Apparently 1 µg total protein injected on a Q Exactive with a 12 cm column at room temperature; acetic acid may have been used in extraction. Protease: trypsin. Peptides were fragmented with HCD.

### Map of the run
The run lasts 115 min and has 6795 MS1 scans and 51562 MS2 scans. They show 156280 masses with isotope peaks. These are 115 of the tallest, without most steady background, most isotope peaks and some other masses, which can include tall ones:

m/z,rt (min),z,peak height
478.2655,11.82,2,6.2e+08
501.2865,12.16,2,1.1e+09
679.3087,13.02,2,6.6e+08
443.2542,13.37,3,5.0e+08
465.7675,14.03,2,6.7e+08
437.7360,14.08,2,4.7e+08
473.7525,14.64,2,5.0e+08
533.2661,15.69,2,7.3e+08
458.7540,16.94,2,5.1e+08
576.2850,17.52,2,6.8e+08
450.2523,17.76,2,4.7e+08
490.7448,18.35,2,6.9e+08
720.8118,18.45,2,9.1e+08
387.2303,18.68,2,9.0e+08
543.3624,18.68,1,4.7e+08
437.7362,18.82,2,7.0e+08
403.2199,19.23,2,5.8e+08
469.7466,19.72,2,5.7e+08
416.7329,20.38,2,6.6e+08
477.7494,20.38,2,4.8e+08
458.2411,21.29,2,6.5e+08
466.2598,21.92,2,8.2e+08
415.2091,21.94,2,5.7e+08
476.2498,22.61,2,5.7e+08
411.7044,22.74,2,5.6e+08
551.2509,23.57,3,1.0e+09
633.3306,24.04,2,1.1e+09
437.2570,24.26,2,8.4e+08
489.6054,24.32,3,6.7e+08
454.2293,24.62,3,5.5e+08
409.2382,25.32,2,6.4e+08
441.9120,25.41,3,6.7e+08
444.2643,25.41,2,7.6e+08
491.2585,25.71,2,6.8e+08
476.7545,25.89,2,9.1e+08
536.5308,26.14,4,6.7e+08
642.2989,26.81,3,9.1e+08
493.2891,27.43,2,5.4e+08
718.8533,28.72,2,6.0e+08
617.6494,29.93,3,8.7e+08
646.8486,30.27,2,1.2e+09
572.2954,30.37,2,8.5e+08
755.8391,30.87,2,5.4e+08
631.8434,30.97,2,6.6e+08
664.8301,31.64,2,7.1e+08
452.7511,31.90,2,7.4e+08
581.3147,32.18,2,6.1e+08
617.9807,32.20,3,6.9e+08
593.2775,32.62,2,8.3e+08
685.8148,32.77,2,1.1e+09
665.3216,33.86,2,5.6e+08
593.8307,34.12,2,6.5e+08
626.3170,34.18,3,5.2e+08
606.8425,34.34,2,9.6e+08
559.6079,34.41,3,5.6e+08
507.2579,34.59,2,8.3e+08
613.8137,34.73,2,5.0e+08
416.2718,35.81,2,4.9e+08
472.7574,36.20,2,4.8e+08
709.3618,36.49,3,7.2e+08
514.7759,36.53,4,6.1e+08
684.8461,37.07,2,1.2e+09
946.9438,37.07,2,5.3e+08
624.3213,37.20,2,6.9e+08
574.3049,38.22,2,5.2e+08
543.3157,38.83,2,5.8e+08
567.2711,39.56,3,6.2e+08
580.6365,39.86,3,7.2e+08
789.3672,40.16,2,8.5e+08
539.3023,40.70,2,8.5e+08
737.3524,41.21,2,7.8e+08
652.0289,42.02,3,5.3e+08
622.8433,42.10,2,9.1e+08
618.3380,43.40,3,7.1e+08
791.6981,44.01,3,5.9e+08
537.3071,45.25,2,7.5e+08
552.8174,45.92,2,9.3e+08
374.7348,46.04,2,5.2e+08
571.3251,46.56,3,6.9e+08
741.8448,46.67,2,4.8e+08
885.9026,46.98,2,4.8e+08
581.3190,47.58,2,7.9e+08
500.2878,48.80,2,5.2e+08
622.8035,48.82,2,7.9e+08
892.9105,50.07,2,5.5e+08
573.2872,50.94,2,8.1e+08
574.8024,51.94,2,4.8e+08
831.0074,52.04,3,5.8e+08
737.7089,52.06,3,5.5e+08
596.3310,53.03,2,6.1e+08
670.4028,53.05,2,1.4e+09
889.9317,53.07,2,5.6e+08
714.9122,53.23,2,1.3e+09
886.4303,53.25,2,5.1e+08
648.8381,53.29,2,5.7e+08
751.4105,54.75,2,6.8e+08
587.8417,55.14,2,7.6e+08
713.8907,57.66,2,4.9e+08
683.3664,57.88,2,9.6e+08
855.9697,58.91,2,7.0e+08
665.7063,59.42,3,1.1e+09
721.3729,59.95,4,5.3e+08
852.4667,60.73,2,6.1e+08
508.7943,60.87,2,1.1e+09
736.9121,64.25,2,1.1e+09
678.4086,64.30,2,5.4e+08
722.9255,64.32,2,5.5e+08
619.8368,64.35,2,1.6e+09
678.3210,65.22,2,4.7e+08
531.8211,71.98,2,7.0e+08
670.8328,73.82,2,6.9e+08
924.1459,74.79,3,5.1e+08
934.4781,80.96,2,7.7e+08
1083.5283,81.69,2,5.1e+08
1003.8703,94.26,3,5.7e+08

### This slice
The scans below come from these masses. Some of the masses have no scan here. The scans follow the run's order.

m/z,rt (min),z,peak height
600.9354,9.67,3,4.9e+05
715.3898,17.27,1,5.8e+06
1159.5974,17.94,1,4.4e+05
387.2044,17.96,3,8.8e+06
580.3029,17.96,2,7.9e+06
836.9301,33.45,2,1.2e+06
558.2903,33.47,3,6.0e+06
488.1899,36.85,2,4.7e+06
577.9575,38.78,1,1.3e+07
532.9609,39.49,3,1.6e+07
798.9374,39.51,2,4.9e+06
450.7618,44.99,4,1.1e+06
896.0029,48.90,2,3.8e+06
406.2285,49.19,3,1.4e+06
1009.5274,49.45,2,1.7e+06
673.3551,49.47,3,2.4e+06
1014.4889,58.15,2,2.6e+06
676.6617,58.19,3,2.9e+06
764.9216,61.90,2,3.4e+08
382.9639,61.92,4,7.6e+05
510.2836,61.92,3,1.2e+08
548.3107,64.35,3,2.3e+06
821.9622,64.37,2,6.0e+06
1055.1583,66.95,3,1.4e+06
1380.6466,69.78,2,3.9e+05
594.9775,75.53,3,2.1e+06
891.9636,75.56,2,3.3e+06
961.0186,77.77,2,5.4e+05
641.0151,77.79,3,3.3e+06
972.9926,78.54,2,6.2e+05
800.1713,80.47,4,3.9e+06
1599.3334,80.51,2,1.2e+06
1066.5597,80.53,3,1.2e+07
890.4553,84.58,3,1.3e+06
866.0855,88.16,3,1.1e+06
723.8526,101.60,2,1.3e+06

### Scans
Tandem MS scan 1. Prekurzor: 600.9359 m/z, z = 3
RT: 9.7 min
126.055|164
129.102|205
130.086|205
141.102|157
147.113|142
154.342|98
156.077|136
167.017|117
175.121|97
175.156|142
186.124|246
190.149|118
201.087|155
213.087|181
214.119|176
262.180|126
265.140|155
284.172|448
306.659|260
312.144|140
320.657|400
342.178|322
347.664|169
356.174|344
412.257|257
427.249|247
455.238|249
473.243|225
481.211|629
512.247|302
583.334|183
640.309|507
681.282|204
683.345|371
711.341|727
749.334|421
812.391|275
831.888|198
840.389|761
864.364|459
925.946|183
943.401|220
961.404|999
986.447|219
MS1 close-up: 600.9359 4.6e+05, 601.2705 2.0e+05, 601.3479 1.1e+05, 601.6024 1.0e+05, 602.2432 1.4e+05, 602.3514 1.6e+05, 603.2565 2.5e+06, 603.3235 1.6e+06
Peaks accounted for: 147.113 -> y1, 749.334 -> y7, 864.364 -> y8, 961.404 -> y9, 481.211 -> y9^2, 512.247 -> b4, 640.309 -> b5, 320.657 -> b5^2, 711.341 -> b6, 356.174 -> b6^2, 840.389 -> b7, 129.102 -> y1-H2O, 130.086 -> y1-NH3, 943.401 -> y9-H2O, 312.144 -> b5-NH3^2, 347.664 -> b6-NH3^2, 683.345 -> a6, 812.391 -> a7, 201.087 -> AE internal, 213.087 -> PD internal
First choice: PREEQAEPDGTDEAEK
Estimated confidence: 0.90

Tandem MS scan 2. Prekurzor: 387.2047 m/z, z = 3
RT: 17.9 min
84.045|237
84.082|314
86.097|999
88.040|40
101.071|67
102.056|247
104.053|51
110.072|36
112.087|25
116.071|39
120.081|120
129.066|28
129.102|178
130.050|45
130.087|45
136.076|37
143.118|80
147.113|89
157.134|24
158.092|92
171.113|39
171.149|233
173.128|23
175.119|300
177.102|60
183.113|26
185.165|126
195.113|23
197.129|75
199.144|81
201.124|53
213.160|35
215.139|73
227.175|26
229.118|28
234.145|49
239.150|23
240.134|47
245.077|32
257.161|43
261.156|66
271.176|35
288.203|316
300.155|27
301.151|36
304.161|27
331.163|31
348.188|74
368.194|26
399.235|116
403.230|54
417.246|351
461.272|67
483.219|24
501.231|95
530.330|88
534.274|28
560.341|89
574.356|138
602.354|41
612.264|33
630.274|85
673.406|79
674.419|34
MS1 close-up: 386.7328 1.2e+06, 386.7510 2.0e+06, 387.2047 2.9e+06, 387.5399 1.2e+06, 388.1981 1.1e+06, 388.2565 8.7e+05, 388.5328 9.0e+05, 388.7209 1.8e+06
Peaks accounted for: 175.119 -> y1, 288.203 -> y2, 417.246 -> y3, 530.330 -> y4, 257.161 -> b2, 501.231 -> b4, 630.274 -> b5, 158.092 -> y1-NH3, 271.176 -> y2-NH3, 399.235 -> y3-H2O, 239.150 -> b2-H2O, 240.134 -> b2-NH3, 120.081 -> b2-H2O^2, 368.194 -> b3-H2O, 483.219 -> b4-H2O, 612.264 -> b5-H2O, 245.077 -> ED internal, 84.045 -> Imm-E-H2O, 84.082 -> Imm-K-NH3, 86.097 -> Imm-L/I, 88.040 -> Imm-D, 101.071 -> Imm-Q, 102.056 -> Imm-E, 112.087 -> Imm-R-NH3
First choice: KQEDELEIR
Estimated confidence: 0.99

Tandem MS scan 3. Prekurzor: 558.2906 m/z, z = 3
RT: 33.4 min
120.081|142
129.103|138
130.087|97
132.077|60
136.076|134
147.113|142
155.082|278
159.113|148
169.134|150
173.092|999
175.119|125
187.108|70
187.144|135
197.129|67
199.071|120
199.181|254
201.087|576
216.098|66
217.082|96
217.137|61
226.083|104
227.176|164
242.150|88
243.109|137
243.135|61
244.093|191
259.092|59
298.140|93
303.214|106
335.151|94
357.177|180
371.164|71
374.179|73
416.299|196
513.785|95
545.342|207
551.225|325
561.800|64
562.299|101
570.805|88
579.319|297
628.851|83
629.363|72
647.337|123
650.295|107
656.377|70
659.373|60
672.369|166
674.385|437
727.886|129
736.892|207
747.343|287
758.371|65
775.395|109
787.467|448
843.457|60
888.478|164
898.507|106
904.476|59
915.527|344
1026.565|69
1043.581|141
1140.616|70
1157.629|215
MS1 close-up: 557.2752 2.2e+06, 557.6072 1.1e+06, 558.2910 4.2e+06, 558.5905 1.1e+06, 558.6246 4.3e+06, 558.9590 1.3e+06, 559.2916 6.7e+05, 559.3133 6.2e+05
Peaks accounted for: 147.113 -> y1, 303.214 -> y2, 416.299 -> y3, 545.342 -> y4, 674.385 -> y5, 787.467 -> y6, 915.527 -> y7, 1043.581 -> y8, 1157.629 -> y9, 579.319 -> y9^2, 628.851 -> y10^2, 672.369 -> y11^2, 736.892 -> y12^2, 201.087 -> b2, 129.103 -> y1-H2O, 130.087 -> y1-NH3, 656.377 -> y5-H2O, 898.507 -> y7-NH3, 1026.565 -> y8-NH3, 513.785 -> y8-NH3^2, 570.805 -> y9-NH3^2, 727.886 -> y12-H2O^2, 173.092 -> a2, 159.113 -> SV-CO internal, 187.108 -> SV internal, 199.071 -> ES-H2O internal, 217.082 -> ES internal, 242.150 -> QL internal, 243.109 -> NQ internal, 243.135 -> LE internal, 259.092 -> EE internal
First choice: AEESVNQQLEELRK
Estimated confidence: 0.99

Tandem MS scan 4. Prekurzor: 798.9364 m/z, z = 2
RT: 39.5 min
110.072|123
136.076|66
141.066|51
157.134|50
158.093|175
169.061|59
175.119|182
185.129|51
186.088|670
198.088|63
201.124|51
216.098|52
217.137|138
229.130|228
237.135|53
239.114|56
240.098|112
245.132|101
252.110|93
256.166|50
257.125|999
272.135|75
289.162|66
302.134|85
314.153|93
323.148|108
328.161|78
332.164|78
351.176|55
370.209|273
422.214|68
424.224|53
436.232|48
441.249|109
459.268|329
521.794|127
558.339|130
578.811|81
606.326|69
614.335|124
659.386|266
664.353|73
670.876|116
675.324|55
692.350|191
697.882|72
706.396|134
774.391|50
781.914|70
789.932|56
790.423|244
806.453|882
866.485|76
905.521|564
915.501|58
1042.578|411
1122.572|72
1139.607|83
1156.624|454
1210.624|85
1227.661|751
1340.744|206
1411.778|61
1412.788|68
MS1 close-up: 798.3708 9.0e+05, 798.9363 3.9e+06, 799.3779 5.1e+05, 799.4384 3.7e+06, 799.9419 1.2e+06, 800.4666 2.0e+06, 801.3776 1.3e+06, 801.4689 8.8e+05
Peaks accounted for: 175.119 -> y1, 289.162 -> y2, 459.268 -> y4, 558.339 -> y5, 659.386 -> y6, 806.453 -> y7, 905.521 -> y8, 1042.578 -> y9, 521.794 -> y9^2, 1156.624 -> y10, 578.811 -> y10^2, 1227.661 -> y11, 614.335 -> y11^2, 1340.744 -> y12, 670.876 -> y12^2, 1411.778 -> y13, 706.396 -> y13^2, 186.088 -> b2, 257.125 -> b3, 370.209 -> b4, 441.249 -> b5, 692.350 -> b7, 272.135 -> y2-NH3, 1139.607 -> y10-NH3, 1210.624 -> y11-NH3, 697.882 -> y13-NH3^2, 169.061 -> b2-NH3, 239.114 -> b3-H2O, 240.098 -> b3-NH3, 424.224 -> b5-NH3, 675.324 -> b7-NH3, 774.391 -> b8-NH3, 158.093 -> a2, 229.130 -> a3, 664.353 -> a7, 789.932 -> p-H2O^2, 790.423 -> p-NH3^2, 157.134 -> AI-CO internal, 185.129 -> AI internal, 201.124 -> TV internal, 237.135 -> HV internal, 252.110 -> NH internal, 256.166 -> AAI internal, 323.148 -> ANH internal, 351.176 -> NHV internal, 422.214 -> ANHV internal, 436.232 -> IANH internal, 110.072 -> Imm-H, 1412.788 -> y13 iso1
First choice: NAAIANHVFTVGINR
Estimated confidence: 0.99

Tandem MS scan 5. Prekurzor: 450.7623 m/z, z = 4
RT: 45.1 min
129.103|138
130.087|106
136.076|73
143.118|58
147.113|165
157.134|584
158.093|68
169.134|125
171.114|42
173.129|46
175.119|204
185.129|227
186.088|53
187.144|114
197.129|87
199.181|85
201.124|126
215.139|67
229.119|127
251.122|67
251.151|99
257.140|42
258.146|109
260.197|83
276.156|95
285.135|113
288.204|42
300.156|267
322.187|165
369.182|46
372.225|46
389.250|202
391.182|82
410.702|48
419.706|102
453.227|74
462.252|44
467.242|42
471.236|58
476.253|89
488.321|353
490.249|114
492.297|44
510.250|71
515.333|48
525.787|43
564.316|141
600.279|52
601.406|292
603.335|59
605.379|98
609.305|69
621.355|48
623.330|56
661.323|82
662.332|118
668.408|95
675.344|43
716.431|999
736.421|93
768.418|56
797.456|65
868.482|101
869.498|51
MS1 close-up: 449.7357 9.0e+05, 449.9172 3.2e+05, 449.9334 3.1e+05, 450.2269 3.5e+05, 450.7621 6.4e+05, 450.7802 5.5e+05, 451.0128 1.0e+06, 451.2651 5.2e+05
Peaks accounted for: 147.113 -> y1, 260.197 -> y2, 187.144 -> y3^2, 668.408 -> y6, 797.456 -> y7, 868.482 -> y8, 605.379 -> b6, 736.421 -> b7, 129.103 -> y1-H2O, 130.087 -> y1-NH3, 199.181 -> a2
First choice: LIIHGAMPVAEASHLIK
Estimated confidence: 0.90

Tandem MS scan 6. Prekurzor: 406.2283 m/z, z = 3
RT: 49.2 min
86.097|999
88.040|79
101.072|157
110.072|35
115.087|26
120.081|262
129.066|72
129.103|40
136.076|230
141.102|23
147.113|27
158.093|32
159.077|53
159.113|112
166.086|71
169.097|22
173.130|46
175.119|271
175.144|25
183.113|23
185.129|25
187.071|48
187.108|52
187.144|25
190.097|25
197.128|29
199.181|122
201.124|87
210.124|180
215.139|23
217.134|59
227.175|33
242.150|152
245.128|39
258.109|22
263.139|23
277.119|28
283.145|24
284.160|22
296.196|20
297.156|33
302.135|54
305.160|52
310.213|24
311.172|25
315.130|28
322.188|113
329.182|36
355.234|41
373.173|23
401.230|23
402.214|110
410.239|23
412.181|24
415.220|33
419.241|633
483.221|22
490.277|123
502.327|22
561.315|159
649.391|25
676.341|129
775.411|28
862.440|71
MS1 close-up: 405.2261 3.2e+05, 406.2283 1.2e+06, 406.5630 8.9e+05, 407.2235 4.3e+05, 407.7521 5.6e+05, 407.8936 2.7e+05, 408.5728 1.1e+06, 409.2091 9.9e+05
Peaks accounted for: 175.119 -> y1, 322.188 -> y2, 419.241 -> y3, 210.124 -> y3^2, 490.277 -> y4, 561.315 -> y5, 676.341 -> y6, 775.411 -> y7, 862.440 -> y8, 129.066 -> b2, 242.150 -> b3, 355.234 -> b4, 158.093 -> y1-NH3, 305.160 -> y2-NH3, 401.230 -> y3-H2O, 402.214 -> y3-NH3, 101.072 -> a2, 141.102 -> AP-CO internal, 159.077 -> DA-CO internal, 159.113 -> SV-CO internal, 169.097 -> AP internal, 173.130 -> IS-CO internal, 183.113 -> IS-H2O internal, 185.129 -> AI internal, 187.071 -> DA internal, 187.108 -> SV internal, 199.181 -> II-CO internal, 201.124 -> IS internal, 217.134 -> PF-CO internal, 227.175 -> II internal, 245.128 -> PF internal, 258.109 -> DAA internal, 302.135 -> SVD internal, 373.173 -> SVDA internal, 415.220 -> ISVD internal, 86.097 -> Imm-L/I, 88.040 -> Imm-D, 120.081 -> Imm-F
First choice: GAIISVDAAPFR
Estimated confidence: 0.99

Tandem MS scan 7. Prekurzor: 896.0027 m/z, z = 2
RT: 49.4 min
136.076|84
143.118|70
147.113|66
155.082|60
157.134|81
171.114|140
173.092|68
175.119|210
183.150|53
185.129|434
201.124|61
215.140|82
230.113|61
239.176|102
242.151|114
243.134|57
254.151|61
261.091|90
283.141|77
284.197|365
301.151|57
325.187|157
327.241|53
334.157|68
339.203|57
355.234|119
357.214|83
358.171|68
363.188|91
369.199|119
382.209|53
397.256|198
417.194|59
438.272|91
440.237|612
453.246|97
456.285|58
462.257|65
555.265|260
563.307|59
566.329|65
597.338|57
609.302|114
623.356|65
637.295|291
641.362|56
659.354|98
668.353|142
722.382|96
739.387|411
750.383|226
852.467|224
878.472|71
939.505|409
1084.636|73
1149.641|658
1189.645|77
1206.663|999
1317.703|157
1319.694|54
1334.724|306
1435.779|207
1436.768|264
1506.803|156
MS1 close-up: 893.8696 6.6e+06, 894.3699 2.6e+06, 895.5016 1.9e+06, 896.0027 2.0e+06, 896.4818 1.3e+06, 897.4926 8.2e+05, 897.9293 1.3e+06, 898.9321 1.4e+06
Peaks accounted for: 175.119 -> y1, 369.199 -> y3, 440.237 -> y4, 555.265 -> y5, 668.353 -> y6, 739.387 -> y7, 852.467 -> y8, 939.505 -> y9, 1149.641 -> y11, 1206.663 -> y12, 1334.724 -> y13, 1435.779 -> y14, 1506.803 -> y15, 185.129 -> b2, 284.197 -> b3, 355.234 -> b4, 456.285 -> b5, 641.362 -> b7, 1189.645 -> y12-NH3, 1317.703 -> y13-NH3, 659.354 -> y13-NH3^2, 438.272 -> b5-H2O, 566.329 -> b6-H2O, 623.356 -> b7-H2O, 157.134 -> a2, 327.241 -> a4, 143.118 -> AV-CO internal, 155.082 -> GP internal, 171.114 -> AV internal, 173.092 -> AT internal, 201.124 -> IS internal, 230.113 -> TQ internal, 242.151 -> AVA internal, 283.141 -> QGP internal, 301.151 -> ATQ internal, 358.171 -> ATQG internal
First choice: IAVATQGPISIAIDAGHR with an M+1 precursor
Estimated confidence: 0.90

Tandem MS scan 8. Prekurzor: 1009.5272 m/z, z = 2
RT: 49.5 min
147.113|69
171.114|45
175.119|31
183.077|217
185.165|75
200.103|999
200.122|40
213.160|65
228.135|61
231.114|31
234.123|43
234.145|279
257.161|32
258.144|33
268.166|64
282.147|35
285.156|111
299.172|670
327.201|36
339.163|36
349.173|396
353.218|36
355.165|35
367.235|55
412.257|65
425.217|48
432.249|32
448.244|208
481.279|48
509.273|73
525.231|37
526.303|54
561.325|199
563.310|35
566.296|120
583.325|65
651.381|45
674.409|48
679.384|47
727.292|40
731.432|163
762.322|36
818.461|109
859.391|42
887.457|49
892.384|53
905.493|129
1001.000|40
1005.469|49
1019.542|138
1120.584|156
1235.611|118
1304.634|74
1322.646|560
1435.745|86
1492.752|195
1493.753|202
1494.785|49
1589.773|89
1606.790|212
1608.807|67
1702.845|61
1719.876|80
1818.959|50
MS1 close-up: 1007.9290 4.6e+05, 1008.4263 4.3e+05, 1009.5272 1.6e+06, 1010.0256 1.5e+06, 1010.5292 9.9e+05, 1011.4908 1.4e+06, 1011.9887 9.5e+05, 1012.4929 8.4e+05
Peaks accounted for: 147.113 -> y1, 234.145 -> y2, 349.173 -> y3, 448.244 -> y4, 561.325 -> y5, 674.409 -> y6, 731.432 -> y7, 818.461 -> y8, 905.493 -> y9, 1019.542 -> y10, 1120.584 -> y11, 1235.611 -> y12, 1322.646 -> y13, 1435.745 -> y14, 1492.752 -> y15, 1606.790 -> y16, 1719.876 -> y17, 1818.959 -> y18, 200.103 -> b2, 299.172 -> b3, 412.257 -> b4, 526.303 -> b5, 583.325 -> b6, 1304.634 -> y13-H2O, 1589.773 -> y16-NH3, 1702.845 -> y17-NH3, 183.077 -> b2-NH3, 282.147 -> b3-NH3, 509.273 -> b5-NH3, 566.296 -> b6-NH3, 679.384 -> b7-NH3, 1001.000 -> p-NH3^2, 171.114 -> GL internal, 185.165 -> VL-CO internal, 213.160 -> VL internal, 228.135 -> QV internal, 258.144 -> GLS internal, 285.156 -> LNG internal, 327.201 -> VLN internal, 1493.753 -> y15 iso1
First choice: AQVLNGLSDTNSSGLLVDSK
Estimated confidence: 0.99

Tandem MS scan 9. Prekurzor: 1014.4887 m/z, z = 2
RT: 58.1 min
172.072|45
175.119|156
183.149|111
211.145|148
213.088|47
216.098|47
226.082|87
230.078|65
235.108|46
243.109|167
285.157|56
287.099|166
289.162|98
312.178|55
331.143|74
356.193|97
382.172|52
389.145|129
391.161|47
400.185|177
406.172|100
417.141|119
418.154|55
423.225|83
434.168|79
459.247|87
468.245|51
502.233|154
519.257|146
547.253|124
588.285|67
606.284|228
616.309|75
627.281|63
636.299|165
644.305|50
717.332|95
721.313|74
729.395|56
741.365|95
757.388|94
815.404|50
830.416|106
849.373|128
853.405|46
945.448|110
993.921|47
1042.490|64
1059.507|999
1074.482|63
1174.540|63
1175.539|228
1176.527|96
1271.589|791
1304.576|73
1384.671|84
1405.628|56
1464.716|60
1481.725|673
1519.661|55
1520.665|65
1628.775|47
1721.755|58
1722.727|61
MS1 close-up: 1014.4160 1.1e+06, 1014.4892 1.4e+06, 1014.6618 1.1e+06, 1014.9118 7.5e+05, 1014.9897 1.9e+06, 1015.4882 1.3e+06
Peaks accounted for: 175.119 -> y1, 289.162 -> y2, 519.257 -> y4, 606.284 -> y5, 721.313 -> y6, 849.373 -> y7, 1059.507 -> y9, 1174.540 -> y10, 1271.589 -> y11, 636.299 -> y11^2, 1384.671 -> y12, 1481.725 -> y13, 741.365 -> y13^2, 285.157 -> b3, 400.185 -> b4, 547.253 -> b5, 644.305 -> b6, 757.388 -> b7, 1042.490 -> y9-NH3, 382.172 -> b4-H2O, 627.281 -> b6-NH3, 616.309 -> a6, 729.395 -> a7, 172.072 -> GN internal, 183.149 -> PL-CO internal, 211.145 -> PL internal, 213.088 -> PD internal, 230.078 -> ND internal, 287.099 -> GND internal, 423.225 -> PLPD internal, 434.168 -> GNDF internal
First choice: IGNDFPLPDPIQDSTENR
Estimated confidence: 0.99

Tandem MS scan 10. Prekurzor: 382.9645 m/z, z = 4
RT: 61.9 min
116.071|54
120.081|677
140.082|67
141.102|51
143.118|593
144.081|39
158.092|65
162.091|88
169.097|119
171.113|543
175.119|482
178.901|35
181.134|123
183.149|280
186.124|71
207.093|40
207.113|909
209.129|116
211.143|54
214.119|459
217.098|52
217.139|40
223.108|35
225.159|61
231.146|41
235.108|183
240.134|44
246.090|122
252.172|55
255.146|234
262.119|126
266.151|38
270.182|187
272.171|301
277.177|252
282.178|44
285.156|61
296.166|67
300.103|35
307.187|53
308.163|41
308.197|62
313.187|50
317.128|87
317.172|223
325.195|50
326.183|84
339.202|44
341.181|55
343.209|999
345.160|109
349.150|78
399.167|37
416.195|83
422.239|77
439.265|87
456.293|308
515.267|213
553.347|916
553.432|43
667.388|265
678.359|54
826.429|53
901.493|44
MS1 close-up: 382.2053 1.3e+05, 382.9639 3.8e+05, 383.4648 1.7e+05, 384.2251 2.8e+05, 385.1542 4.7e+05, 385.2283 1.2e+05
Peaks accounted for: 175.119 -> y1, 272.171 -> y2, 343.209 -> y3, 456.293 -> y4, 553.347 -> y5, 277.177 -> y5^2, 667.388 -> y6, 901.493 -> y8, 171.113 -> b2, 270.182 -> b3, 515.267 -> b5, 158.092 -> y1-NH3, 255.146 -> y2-NH3, 326.183 -> y3-NH3, 439.265 -> y4-NH3, 252.172 -> b3-H2O, 143.118 -> a2, 141.102 -> AP-CO internal, 169.097 -> AP internal, 183.149 -> PI-CO internal, 186.124 -> VN-CO internal, 207.113 -> SF-CO internal, 211.143 -> PI internal, 214.119 -> VN internal, 217.098 -> SF-H2O internal, 235.108 -> SF internal, 246.090 -> NM internal, 262.119 -> FN internal, 313.187 -> VVN internal, 345.160 -> VNM internal, 349.150 -> SFN internal, 120.081 -> Imm-F
First choice: AVVNMISFNPIAPR
Estimated confidence: 0.99

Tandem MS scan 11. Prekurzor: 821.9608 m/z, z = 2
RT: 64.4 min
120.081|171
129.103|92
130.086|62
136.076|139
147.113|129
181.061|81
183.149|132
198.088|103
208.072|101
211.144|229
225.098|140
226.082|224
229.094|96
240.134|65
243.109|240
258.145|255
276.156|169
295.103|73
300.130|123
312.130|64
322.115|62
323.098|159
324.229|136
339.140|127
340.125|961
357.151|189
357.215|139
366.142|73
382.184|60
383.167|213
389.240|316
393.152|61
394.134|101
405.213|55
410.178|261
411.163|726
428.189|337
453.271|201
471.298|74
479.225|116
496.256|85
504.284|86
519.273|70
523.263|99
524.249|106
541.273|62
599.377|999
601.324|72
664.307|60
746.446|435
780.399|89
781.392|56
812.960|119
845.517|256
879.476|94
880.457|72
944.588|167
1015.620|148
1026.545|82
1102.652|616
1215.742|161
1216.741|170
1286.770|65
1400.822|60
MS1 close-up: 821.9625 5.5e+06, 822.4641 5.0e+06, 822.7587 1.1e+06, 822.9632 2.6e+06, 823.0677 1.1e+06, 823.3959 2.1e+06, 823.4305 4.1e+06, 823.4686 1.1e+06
Peaks accounted for: 147.113 -> y1, 276.156 -> y2, 389.240 -> y3, 599.377 -> y5, 746.446 -> y6, 845.517 -> y7, 944.588 -> y8, 1015.620 -> y9, 1102.652 -> y10, 1215.742 -> y11, 1286.770 -> y12, 1400.822 -> y13, 243.109 -> b2, 357.151 -> b3, 428.189 -> b4, 541.273 -> b5, 129.103 -> y1-H2O, 130.086 -> y1-NH3, 258.145 -> y2-H2O, 225.098 -> b2-H2O, 226.082 -> b2-NH3, 339.140 -> b3-H2O, 340.125 -> b3-NH3, 410.178 -> b4-H2O, 411.163 -> b4-NH3, 523.263 -> b5-H2O, 524.249 -> b5-NH3, 780.399 -> b8-H2O, 781.392 -> b8-NH3, 879.476 -> b9-H2O, 880.457 -> b9-NH3, 1026.545 -> b10-H2O, 812.960 -> p-H2O^2, 183.149 -> PI-CO internal, 211.144 -> PI internal, 229.094 -> NN internal, 300.130 -> NNA internal, 324.229 -> PII internal, 357.215 -> SAVV internal, 453.271 -> PIIE internal, 471.298 -> FPII internal, 120.081 -> Imm-F, 1216.741 -> y11 iso1
First choice: QNNAISAVVFPIIEK
Estimated confidence: 0.99

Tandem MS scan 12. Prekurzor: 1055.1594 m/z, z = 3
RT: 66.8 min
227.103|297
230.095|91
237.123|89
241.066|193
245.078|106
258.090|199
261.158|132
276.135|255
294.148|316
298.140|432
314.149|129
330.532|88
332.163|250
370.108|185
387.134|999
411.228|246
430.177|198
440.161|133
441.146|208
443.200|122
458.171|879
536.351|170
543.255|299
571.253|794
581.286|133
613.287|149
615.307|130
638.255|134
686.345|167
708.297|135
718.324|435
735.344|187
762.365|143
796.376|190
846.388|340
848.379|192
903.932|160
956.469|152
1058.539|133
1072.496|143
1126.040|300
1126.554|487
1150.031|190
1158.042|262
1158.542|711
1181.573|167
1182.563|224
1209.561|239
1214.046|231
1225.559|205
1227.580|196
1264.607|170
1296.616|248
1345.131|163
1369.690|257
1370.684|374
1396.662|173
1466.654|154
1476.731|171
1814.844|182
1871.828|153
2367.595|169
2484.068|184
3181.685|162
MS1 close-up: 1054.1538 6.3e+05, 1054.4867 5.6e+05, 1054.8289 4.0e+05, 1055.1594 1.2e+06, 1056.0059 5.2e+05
Peaks accounted for: no assignments
First choice: unknown

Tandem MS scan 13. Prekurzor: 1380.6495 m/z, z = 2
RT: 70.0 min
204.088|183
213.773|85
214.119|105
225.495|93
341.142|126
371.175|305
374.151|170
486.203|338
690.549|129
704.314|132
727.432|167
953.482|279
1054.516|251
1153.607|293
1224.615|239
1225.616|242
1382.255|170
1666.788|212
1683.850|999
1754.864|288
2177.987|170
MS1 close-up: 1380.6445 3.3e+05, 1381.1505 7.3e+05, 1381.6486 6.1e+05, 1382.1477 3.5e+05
Peaks accounted for: 953.482 -> y9, 1054.516 -> y10, 1153.607 -> y11, 1224.615 -> y12, 1683.850 -> y16, 1754.864 -> y17, 214.119 -> b2, 374.151 -> b3, 1666.788 -> y16-NH3, 371.175 -> C[+57.0215]PL internal, 486.203 -> PLC[+57.0215]D internal, 704.314 -> PLC[+57.0215]DFA internal, 1225.616 -> y12 iso1
First choice: VNC[+57.0215]PLC[+57.0215]DFAPFSQAVTGSGNQYSIK
Estimated confidence: 0.90

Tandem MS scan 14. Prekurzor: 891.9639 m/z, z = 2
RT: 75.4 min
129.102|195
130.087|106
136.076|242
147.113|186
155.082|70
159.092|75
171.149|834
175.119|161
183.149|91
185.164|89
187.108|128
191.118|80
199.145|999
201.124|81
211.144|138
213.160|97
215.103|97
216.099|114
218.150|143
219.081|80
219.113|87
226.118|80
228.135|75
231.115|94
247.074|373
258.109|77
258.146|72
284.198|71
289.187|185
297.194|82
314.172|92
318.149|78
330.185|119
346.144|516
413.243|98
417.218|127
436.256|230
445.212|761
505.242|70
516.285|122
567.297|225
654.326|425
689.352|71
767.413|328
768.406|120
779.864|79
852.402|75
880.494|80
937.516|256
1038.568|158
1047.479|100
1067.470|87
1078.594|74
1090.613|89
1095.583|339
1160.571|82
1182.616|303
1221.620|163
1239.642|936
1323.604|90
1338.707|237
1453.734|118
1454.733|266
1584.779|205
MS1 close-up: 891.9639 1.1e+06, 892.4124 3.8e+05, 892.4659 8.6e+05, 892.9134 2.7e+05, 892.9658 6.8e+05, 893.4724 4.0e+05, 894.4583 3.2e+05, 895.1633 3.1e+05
Peaks accounted for: 147.113 -> y1, 218.150 -> y2, 289.187 -> y3, 436.256 -> y4, 567.297 -> y5, 654.326 -> y6, 767.413 -> y7, 880.494 -> y8, 937.516 -> y9, 1038.568 -> y10, 1095.583 -> y11, 1182.616 -> y12, 1239.642 -> y13, 1338.707 -> y14, 1453.734 -> y15, 1584.779 -> y16, 199.145 -> b2, 330.185 -> b3, 445.212 -> b4, 129.102 -> y1-H2O, 130.087 -> y1-NH3, 201.124 -> y2-NH3, 1221.620 -> y13-H2O, 171.149 -> a2, 417.218 -> a4, 187.108 -> DV-CO internal, 191.118 -> FA-CO internal, 215.103 -> DV internal, 216.099 -> GTG internal, 219.081 -> SM internal, 219.113 -> FA internal, 231.115 -> VM internal, 247.074 -> MD internal, 284.198 -> GIL internal, 346.144 -> VMD internal
First choice: VVMDVGSGTGILSMFAAK
Estimated confidence: 0.99

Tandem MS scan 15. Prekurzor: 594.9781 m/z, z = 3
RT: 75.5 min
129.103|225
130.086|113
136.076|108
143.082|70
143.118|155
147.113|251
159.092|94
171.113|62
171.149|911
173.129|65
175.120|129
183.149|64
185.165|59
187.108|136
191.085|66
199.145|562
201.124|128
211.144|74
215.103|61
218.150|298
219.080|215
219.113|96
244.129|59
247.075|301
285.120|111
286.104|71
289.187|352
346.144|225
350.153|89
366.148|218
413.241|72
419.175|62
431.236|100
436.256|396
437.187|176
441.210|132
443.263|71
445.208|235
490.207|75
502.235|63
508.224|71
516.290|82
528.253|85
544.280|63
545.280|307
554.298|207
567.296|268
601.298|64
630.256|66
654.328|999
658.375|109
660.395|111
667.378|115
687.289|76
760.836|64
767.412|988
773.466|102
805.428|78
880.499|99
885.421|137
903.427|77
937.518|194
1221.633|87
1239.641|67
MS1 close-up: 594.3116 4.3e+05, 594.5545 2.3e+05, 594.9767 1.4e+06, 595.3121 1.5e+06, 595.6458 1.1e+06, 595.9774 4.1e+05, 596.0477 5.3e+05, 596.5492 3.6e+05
Same neutral mass as scan 14, in a different charge state and at about the same time. Shared peaks include scan 14's y3, y4, y5, y6, y7, y8, y9 and y13.
Peaks accounted for: 147.113 -> y1, 218.150 -> y2, 289.187 -> y3, 436.256 -> y4, 567.296 -> y5, 654.328 -> y6, 767.412 -> y7, 880.499 -> y8, 937.518 -> y9, 1239.641 -> y13, 199.145 -> b2, 445.208 -> b4, 544.280 -> b5, 601.298 -> b6, 903.427 -> b10, 129.103 -> y1-H2O, 130.086 -> y1-NH3, 201.124 -> y2-NH3, 1221.633 -> y13-H2O, 885.421 -> b10-H2O, 171.149 -> a2, 143.082 -> AA internal, 143.118 -> GI-CO internal, 171.113 -> GI internal, 187.108 -> DV-CO internal, 191.085 -> SM-CO internal, 215.103 -> DV internal, 219.080 -> SM internal, 219.113 -> FA internal, 244.129 -> VGS internal, 247.075 -> MD internal, 346.144 -> VMD internal, 350.153 -> MFA internal, 366.148 -> SMF internal, 437.187 -> SMFA internal
First choice: VVMDVGSGTGILSMFAAK
Estimated confidence: 0.99

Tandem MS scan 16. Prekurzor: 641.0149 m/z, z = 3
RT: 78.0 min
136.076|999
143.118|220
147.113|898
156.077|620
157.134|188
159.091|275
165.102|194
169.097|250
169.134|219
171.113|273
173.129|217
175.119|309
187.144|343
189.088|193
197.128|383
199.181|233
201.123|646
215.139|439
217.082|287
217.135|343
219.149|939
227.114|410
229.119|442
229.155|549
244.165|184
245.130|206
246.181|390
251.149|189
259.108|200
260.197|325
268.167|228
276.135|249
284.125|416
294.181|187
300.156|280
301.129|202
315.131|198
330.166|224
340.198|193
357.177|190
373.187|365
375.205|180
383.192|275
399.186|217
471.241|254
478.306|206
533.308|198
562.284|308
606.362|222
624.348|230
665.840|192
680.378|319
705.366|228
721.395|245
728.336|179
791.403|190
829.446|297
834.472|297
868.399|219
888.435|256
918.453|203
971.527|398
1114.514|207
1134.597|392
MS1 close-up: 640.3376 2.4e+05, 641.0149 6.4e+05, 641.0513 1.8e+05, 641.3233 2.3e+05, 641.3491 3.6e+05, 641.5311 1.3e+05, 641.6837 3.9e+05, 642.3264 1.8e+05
Peaks accounted for: 147.113 -> y1, 260.197 -> y2, 478.306 -> y4, 721.395 -> y6, 834.472 -> y7, 971.527 -> y8, 1134.597 -> y9, 624.348 -> y10^2, 375.205 -> b3, 829.446 -> y14-NH3^2, 219.149 -> a2, 300.156 -> ADI internal, 315.131 -> QAD internal, 357.177 -> LQD internal, 136.076 -> Imm-Y
First choice: VFQADIIYHLQDAFLK
Estimated confidence: 0.99

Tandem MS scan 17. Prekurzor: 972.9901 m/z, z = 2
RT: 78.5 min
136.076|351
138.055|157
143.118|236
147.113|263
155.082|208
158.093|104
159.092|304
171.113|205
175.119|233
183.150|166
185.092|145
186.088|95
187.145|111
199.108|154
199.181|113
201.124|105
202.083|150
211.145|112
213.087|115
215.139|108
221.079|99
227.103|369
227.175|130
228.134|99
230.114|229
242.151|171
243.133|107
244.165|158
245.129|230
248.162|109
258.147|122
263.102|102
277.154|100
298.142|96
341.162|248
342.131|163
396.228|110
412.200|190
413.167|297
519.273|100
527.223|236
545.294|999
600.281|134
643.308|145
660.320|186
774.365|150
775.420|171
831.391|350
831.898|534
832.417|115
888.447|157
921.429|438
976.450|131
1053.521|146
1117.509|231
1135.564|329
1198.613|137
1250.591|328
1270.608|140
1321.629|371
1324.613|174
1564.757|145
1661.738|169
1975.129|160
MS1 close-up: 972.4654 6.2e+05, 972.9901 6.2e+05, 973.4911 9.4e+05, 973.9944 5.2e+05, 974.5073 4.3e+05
Peaks accounted for: 147.113 -> y1, 248.162 -> y2, 545.294 -> y5, 660.320 -> y6, 774.365 -> y7, 921.429 -> y8, 1135.564 -> y10, 1250.591 -> y11, 1321.629 -> y12, 831.391 -> y15^2, 171.113 -> b2, 143.118 -> a2, 298.142 -> PEA internal, 341.162 -> PGW internal, 342.131 -> DPE internal, 412.200 -> PGWA internal, 413.167 -> DPEA internal, 527.223 -> PGWAD internal, 159.092 -> Imm-W, 831.898 -> y15^2 iso1
First choice: GLLPGWADTIFNDPEATK
Estimated confidence: 0.99

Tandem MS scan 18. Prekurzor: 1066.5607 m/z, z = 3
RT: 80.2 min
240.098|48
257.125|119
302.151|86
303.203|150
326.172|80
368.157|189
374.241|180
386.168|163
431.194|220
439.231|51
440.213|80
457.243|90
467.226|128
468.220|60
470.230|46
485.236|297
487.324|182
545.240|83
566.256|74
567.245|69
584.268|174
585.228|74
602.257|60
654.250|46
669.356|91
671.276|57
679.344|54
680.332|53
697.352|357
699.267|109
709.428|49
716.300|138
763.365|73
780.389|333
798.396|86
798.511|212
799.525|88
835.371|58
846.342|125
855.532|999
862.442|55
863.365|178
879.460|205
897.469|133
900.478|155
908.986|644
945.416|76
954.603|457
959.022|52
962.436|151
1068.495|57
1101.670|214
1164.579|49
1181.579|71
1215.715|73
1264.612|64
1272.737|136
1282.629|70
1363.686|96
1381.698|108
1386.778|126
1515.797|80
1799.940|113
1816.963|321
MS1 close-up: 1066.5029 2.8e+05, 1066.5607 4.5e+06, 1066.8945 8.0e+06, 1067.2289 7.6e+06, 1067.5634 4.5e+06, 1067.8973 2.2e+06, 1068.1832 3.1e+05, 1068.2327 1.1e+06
Peaks accounted for: 303.203 -> y3, 374.241 -> y4, 487.324 -> y5, 798.511 -> y8, 855.532 -> y9, 954.603 -> y10, 1101.670 -> y11, 1215.715 -> y12, 1272.737 -> y13, 1386.778 -> y14, 1816.963 -> y18, 908.986 -> y18^2, 386.168 -> b4, 485.236 -> b5, 1068.495 -> b11, 1181.579 -> b12, 1282.629 -> b13, 1381.698 -> b14, 1799.940 -> y18-NH3, 900.478 -> y18-NH3^2, 240.098 -> b3-H2O, 368.157 -> b4-H2O, 467.226 -> b5-H2O, 1264.612 -> b13-H2O, 1363.686 -> b14-H2O, 457.243 -> a5, 257.125 -> GAQ internal, 302.151 -> PGF internal, 326.172 -> PLD internal, 431.194 -> PGFE internal, 545.240 -> PGFEN internal, 584.268 -> PLDGSN internal, 602.257 -> PGFENG internal
First choice: EGAQVPLDGSNITVPGFENGNFVGPTILAGVK
Estimated confidence: 0.99

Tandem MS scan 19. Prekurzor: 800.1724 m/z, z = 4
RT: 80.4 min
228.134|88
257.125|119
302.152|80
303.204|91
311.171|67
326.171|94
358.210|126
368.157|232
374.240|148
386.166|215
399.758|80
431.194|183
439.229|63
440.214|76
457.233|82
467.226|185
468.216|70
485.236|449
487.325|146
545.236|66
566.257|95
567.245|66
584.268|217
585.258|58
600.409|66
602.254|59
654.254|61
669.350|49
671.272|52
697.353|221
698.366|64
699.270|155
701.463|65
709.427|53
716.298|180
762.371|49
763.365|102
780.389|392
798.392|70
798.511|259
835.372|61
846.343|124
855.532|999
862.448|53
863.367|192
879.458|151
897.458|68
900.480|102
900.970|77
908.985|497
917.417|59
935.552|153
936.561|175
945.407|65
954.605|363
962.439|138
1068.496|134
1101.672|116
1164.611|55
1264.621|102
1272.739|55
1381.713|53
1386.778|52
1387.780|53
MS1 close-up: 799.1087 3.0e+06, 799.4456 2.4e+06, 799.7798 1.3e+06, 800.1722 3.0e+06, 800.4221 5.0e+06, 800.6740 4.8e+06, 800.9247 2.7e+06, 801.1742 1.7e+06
The same neutral mass as scan 18, at another charge and at about the same time. The peaks in common include scan 18's y5, y8, y9, y10, y11, y13, y14 and y18^2.
Peaks accounted for: 303.204 -> y3, 374.240 -> y4, 487.325 -> y5, 600.409 -> y6, 701.463 -> y7, 798.511 -> y8, 399.758 -> y8^2, 855.532 -> y9, 954.605 -> y10, 1101.672 -> y11, 1272.739 -> y13, 1386.778 -> y14, 908.985 -> y18^2, 386.166 -> b4, 485.236 -> b5, 1068.496 -> b11, 1381.713 -> b14, 900.480 -> y18-NH3^2, 368.157 -> b4-H2O, 467.226 -> b5-H2O, 468.216 -> b5-NH3, 1264.621 -> b13-H2O, 228.134 -> QV internal, 257.125 -> GAQ internal, 302.152 -> PGF internal, 326.171 -> PLD internal, 431.194 -> PGFE internal, 545.236 -> PGFEN internal, 584.268 -> PLDGSN internal, 1387.780 -> y14 iso1
First choice: EGAQVPLDGSNITVPGFENGNFVGPTILAGVK
Estimated confidence: 0.90

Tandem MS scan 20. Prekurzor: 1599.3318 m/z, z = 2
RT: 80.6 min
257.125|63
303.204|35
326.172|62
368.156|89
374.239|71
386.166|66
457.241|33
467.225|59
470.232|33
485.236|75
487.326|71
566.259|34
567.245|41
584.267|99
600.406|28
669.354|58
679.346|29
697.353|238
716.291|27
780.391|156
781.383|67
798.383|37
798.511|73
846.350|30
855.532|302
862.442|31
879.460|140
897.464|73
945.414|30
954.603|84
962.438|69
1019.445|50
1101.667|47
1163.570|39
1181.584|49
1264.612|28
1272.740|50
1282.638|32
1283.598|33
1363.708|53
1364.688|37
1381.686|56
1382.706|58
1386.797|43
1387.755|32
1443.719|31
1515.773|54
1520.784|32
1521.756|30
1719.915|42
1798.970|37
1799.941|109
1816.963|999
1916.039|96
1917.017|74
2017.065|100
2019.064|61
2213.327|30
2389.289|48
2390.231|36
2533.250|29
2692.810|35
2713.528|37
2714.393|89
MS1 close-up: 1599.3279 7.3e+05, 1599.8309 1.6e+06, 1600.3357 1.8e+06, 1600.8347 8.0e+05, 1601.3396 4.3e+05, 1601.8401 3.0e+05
Same neutral mass as scan 18, in a different charge state and at about the same time. Shared peaks include scan 18's y5, y8, y9, y10, y11, y13, y14 and y18.
Peaks accounted for: 303.204 -> y3, 374.239 -> y4, 487.326 -> y5, 600.406 -> y6, 798.511 -> y8, 855.532 -> y9, 954.603 -> y10, 1101.667 -> y11, 1272.740 -> y13, 1386.797 -> y14, 1719.915 -> y17, 1816.963 -> y18, 1916.039 -> y19, 2017.065 -> y20, 386.166 -> b4, 485.236 -> b5, 1181.584 -> b12, 1282.638 -> b13, 1381.686 -> b14, 1798.970 -> y18-H2O, 1799.941 -> y18-NH3, 368.156 -> b4-H2O, 467.225 -> b5-H2O, 1163.570 -> b12-H2O, 1264.612 -> b13-H2O, 1363.708 -> b14-H2O, 1364.688 -> b14-NH3, 457.241 -> a5, 257.125 -> GAQ internal, 326.172 -> PLD internal, 584.267 -> PLDGSN internal
First choice: EGAQVPLDGSNITVPGFENGNFVGPTILAGVK
Estimated confidence: 0.99

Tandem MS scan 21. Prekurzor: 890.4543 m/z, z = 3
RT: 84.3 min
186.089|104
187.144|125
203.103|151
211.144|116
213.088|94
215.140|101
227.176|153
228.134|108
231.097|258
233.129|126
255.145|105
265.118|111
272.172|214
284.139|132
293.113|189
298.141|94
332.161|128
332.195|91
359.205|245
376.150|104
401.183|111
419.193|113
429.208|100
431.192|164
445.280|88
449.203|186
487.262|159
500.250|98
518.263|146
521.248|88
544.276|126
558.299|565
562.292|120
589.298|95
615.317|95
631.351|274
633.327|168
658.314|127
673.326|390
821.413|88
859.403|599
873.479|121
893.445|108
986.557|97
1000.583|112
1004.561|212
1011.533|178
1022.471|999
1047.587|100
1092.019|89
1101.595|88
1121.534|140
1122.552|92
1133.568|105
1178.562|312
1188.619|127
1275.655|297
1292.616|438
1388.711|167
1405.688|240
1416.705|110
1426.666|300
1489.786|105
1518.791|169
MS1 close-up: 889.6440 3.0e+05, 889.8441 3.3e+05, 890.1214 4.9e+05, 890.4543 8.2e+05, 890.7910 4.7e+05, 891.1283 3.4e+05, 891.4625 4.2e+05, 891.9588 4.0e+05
Peaks accounted for: 272.172 -> y2, 359.205 -> y3, 487.262 -> y4, 558.299 -> y5, 673.326 -> y6, 859.403 -> y7, 1022.471 -> y8, 1121.534 -> y9, 1178.562 -> y10, 1292.616 -> y11, 1405.688 -> y12, 1518.791 -> y13, 449.203 -> b4, 562.292 -> b5, 633.327 -> b6, 893.445 -> b8, 255.145 -> y2-NH3, 431.192 -> b4-H2O, 544.276 -> b5-H2O, 615.317 -> b6-H2O, 203.103 -> TE-CO internal, 213.088 -> TE-H2O internal, 227.176 -> II internal, 228.134 -> IN internal, 231.097 -> TE internal, 332.161 -> APY internal, 419.193 -> PYAS internal, 518.263 -> PYASV internal
First choice: FATEIAPYASVIINGVYWDAQSPR with an M+1 precursor
Estimated confidence: 0.99

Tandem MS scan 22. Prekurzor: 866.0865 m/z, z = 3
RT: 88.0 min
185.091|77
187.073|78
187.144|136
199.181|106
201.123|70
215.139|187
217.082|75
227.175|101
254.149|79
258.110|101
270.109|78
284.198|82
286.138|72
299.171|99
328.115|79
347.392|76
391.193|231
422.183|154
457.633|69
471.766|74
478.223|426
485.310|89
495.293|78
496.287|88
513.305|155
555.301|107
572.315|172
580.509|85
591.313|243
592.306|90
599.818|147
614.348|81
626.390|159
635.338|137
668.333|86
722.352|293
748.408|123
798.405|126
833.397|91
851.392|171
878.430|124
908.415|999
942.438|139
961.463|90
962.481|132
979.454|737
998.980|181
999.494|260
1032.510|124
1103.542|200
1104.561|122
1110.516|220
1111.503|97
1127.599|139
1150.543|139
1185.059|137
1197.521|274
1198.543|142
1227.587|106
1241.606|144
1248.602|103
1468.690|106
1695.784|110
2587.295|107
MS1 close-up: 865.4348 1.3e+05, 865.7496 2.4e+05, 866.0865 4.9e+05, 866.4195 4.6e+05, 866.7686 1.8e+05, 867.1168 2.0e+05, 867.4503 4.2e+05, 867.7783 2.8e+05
Peaks accounted for: 391.193 -> y3, 478.223 -> y4, 591.313 -> y5, 722.352 -> y6, 851.392 -> y7, 908.415 -> y8, 979.454 -> y9, 1197.521 -> y11, 215.139 -> b2, 513.305 -> b5, 626.390 -> b6, 1127.599 -> b11, 833.397 -> y7-H2O, 254.149 -> b3-H2O, 495.293 -> b5-H2O, 187.144 -> a2, 485.310 -> a5, 187.073 -> GE internal, 199.181 -> LL-CO internal, 201.123 -> IS internal, 217.082 -> DT internal, 227.175 -> LL internal, 258.110 -> AGE internal, 284.198 -> LLG internal, 299.171 -> LGQ internal
First choice: TLGQLLGVDTEAAESMAGEMISSER with an M+1 precursor
Estimated confidence: 0.99

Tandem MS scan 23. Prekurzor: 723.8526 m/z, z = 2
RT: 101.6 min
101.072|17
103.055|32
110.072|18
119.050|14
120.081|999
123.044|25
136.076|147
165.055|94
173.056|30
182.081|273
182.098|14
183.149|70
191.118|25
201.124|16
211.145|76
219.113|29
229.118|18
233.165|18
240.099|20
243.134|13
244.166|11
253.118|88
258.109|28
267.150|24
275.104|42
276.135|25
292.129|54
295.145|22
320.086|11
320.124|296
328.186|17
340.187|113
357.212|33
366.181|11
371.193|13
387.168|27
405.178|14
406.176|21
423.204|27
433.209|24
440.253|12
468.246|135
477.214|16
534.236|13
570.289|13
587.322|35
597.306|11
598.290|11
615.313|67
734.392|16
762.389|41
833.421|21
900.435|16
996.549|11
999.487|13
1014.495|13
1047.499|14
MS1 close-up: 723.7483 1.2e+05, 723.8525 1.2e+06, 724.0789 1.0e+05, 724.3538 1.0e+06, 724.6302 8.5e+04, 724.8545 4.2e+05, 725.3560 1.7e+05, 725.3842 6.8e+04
Peaks accounted for: 182.081 -> y1, 253.118 -> y2, 1014.495 -> y8, 173.056 -> b2, 320.124 -> b3, 433.209 -> b4, 292.129 -> a3, 183.149 -> IP-CO internal, 191.118 -> FA-CO internal, 211.145 -> IP internal, 219.113 -> FA internal, 240.099 -> EQ-H2O internal, 243.134 -> LE internal, 258.109 -> EQ internal, 267.150 -> FF-CO internal, 276.135 -> QF internal, 295.145 -> FF internal, 340.187 -> PLE internal, 366.181 -> FFA internal, 371.193 -> LEQ internal, 387.168 -> EQF-H2O internal, 405.178 -> EQF internal, 423.204 -> QFF internal, 468.246 -> PLEQ internal, 615.313 -> PLEQF internal, 101.072 -> Imm-Q, 120.081 -> Imm-F, 136.076 -> Imm-Y
First choice: DGFIPLEQFFAY
Estimated confidence: 0.99

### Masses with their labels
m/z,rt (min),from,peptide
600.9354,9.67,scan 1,PREEQAEPDGTDEAEK
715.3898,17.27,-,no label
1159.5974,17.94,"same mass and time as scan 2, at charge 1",KQEDELEIR
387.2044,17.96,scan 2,KQEDELEIR
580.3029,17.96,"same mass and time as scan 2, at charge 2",KQEDELEIR
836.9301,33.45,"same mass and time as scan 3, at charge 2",AEESVNQQLEELRK
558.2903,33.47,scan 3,AEESVNQQLEELRK
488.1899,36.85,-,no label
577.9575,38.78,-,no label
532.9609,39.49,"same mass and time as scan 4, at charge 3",NAAIANHVFTVGINR
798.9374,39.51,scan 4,NAAIANHVFTVGINR
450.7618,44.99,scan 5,LIIHGAMPVAEASHLIK
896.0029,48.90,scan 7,IAVATQGPISIAIDAGHR with an M+1 precursor
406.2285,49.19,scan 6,GAIISVDAAPFR
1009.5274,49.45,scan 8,AQVLNGLSDTNSSGLLVDSK
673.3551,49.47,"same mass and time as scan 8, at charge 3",AQVLNGLSDTNSSGLLVDSK
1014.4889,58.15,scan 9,IGNDFPLPDPIQDSTENR
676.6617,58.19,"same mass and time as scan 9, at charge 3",IGNDFPLPDPIQDSTENR
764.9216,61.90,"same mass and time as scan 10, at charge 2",AVVNMISFNPIAPR
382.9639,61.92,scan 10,AVVNMISFNPIAPR
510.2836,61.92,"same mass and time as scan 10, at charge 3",AVVNMISFNPIAPR
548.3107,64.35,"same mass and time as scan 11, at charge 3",QNNAISAVVFPIIEK
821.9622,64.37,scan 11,QNNAISAVVFPIIEK
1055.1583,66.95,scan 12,no label
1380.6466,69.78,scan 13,VNC[+57.0215]PLC[+57.0215]DFAPFSQAVTGSGNQYSIK
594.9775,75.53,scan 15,VVMDVGSGTGILSMFAAK
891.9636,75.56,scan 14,VVMDVGSGTGILSMFAAK
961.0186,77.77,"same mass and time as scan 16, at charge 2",VFQADIIYHLQDAFLK
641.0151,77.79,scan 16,VFQADIIYHLQDAFLK
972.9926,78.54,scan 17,GLLPGWADTIFNDPEATK
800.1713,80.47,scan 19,EGAQVPLDGSNITVPGFENGNFVGPTILAGVK
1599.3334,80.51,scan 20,EGAQVPLDGSNITVPGFENGNFVGPTILAGVK
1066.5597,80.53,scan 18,EGAQVPLDGSNITVPGFENGNFVGPTILAGVK
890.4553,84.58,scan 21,FATEIAPYASVIINGVYWDAQSPR with an M+1 precursor
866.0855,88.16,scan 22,TLGQLLGVDTEAAESMAGEMISSER with an M+1 precursor
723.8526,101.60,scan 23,DGFIPLEQFFAY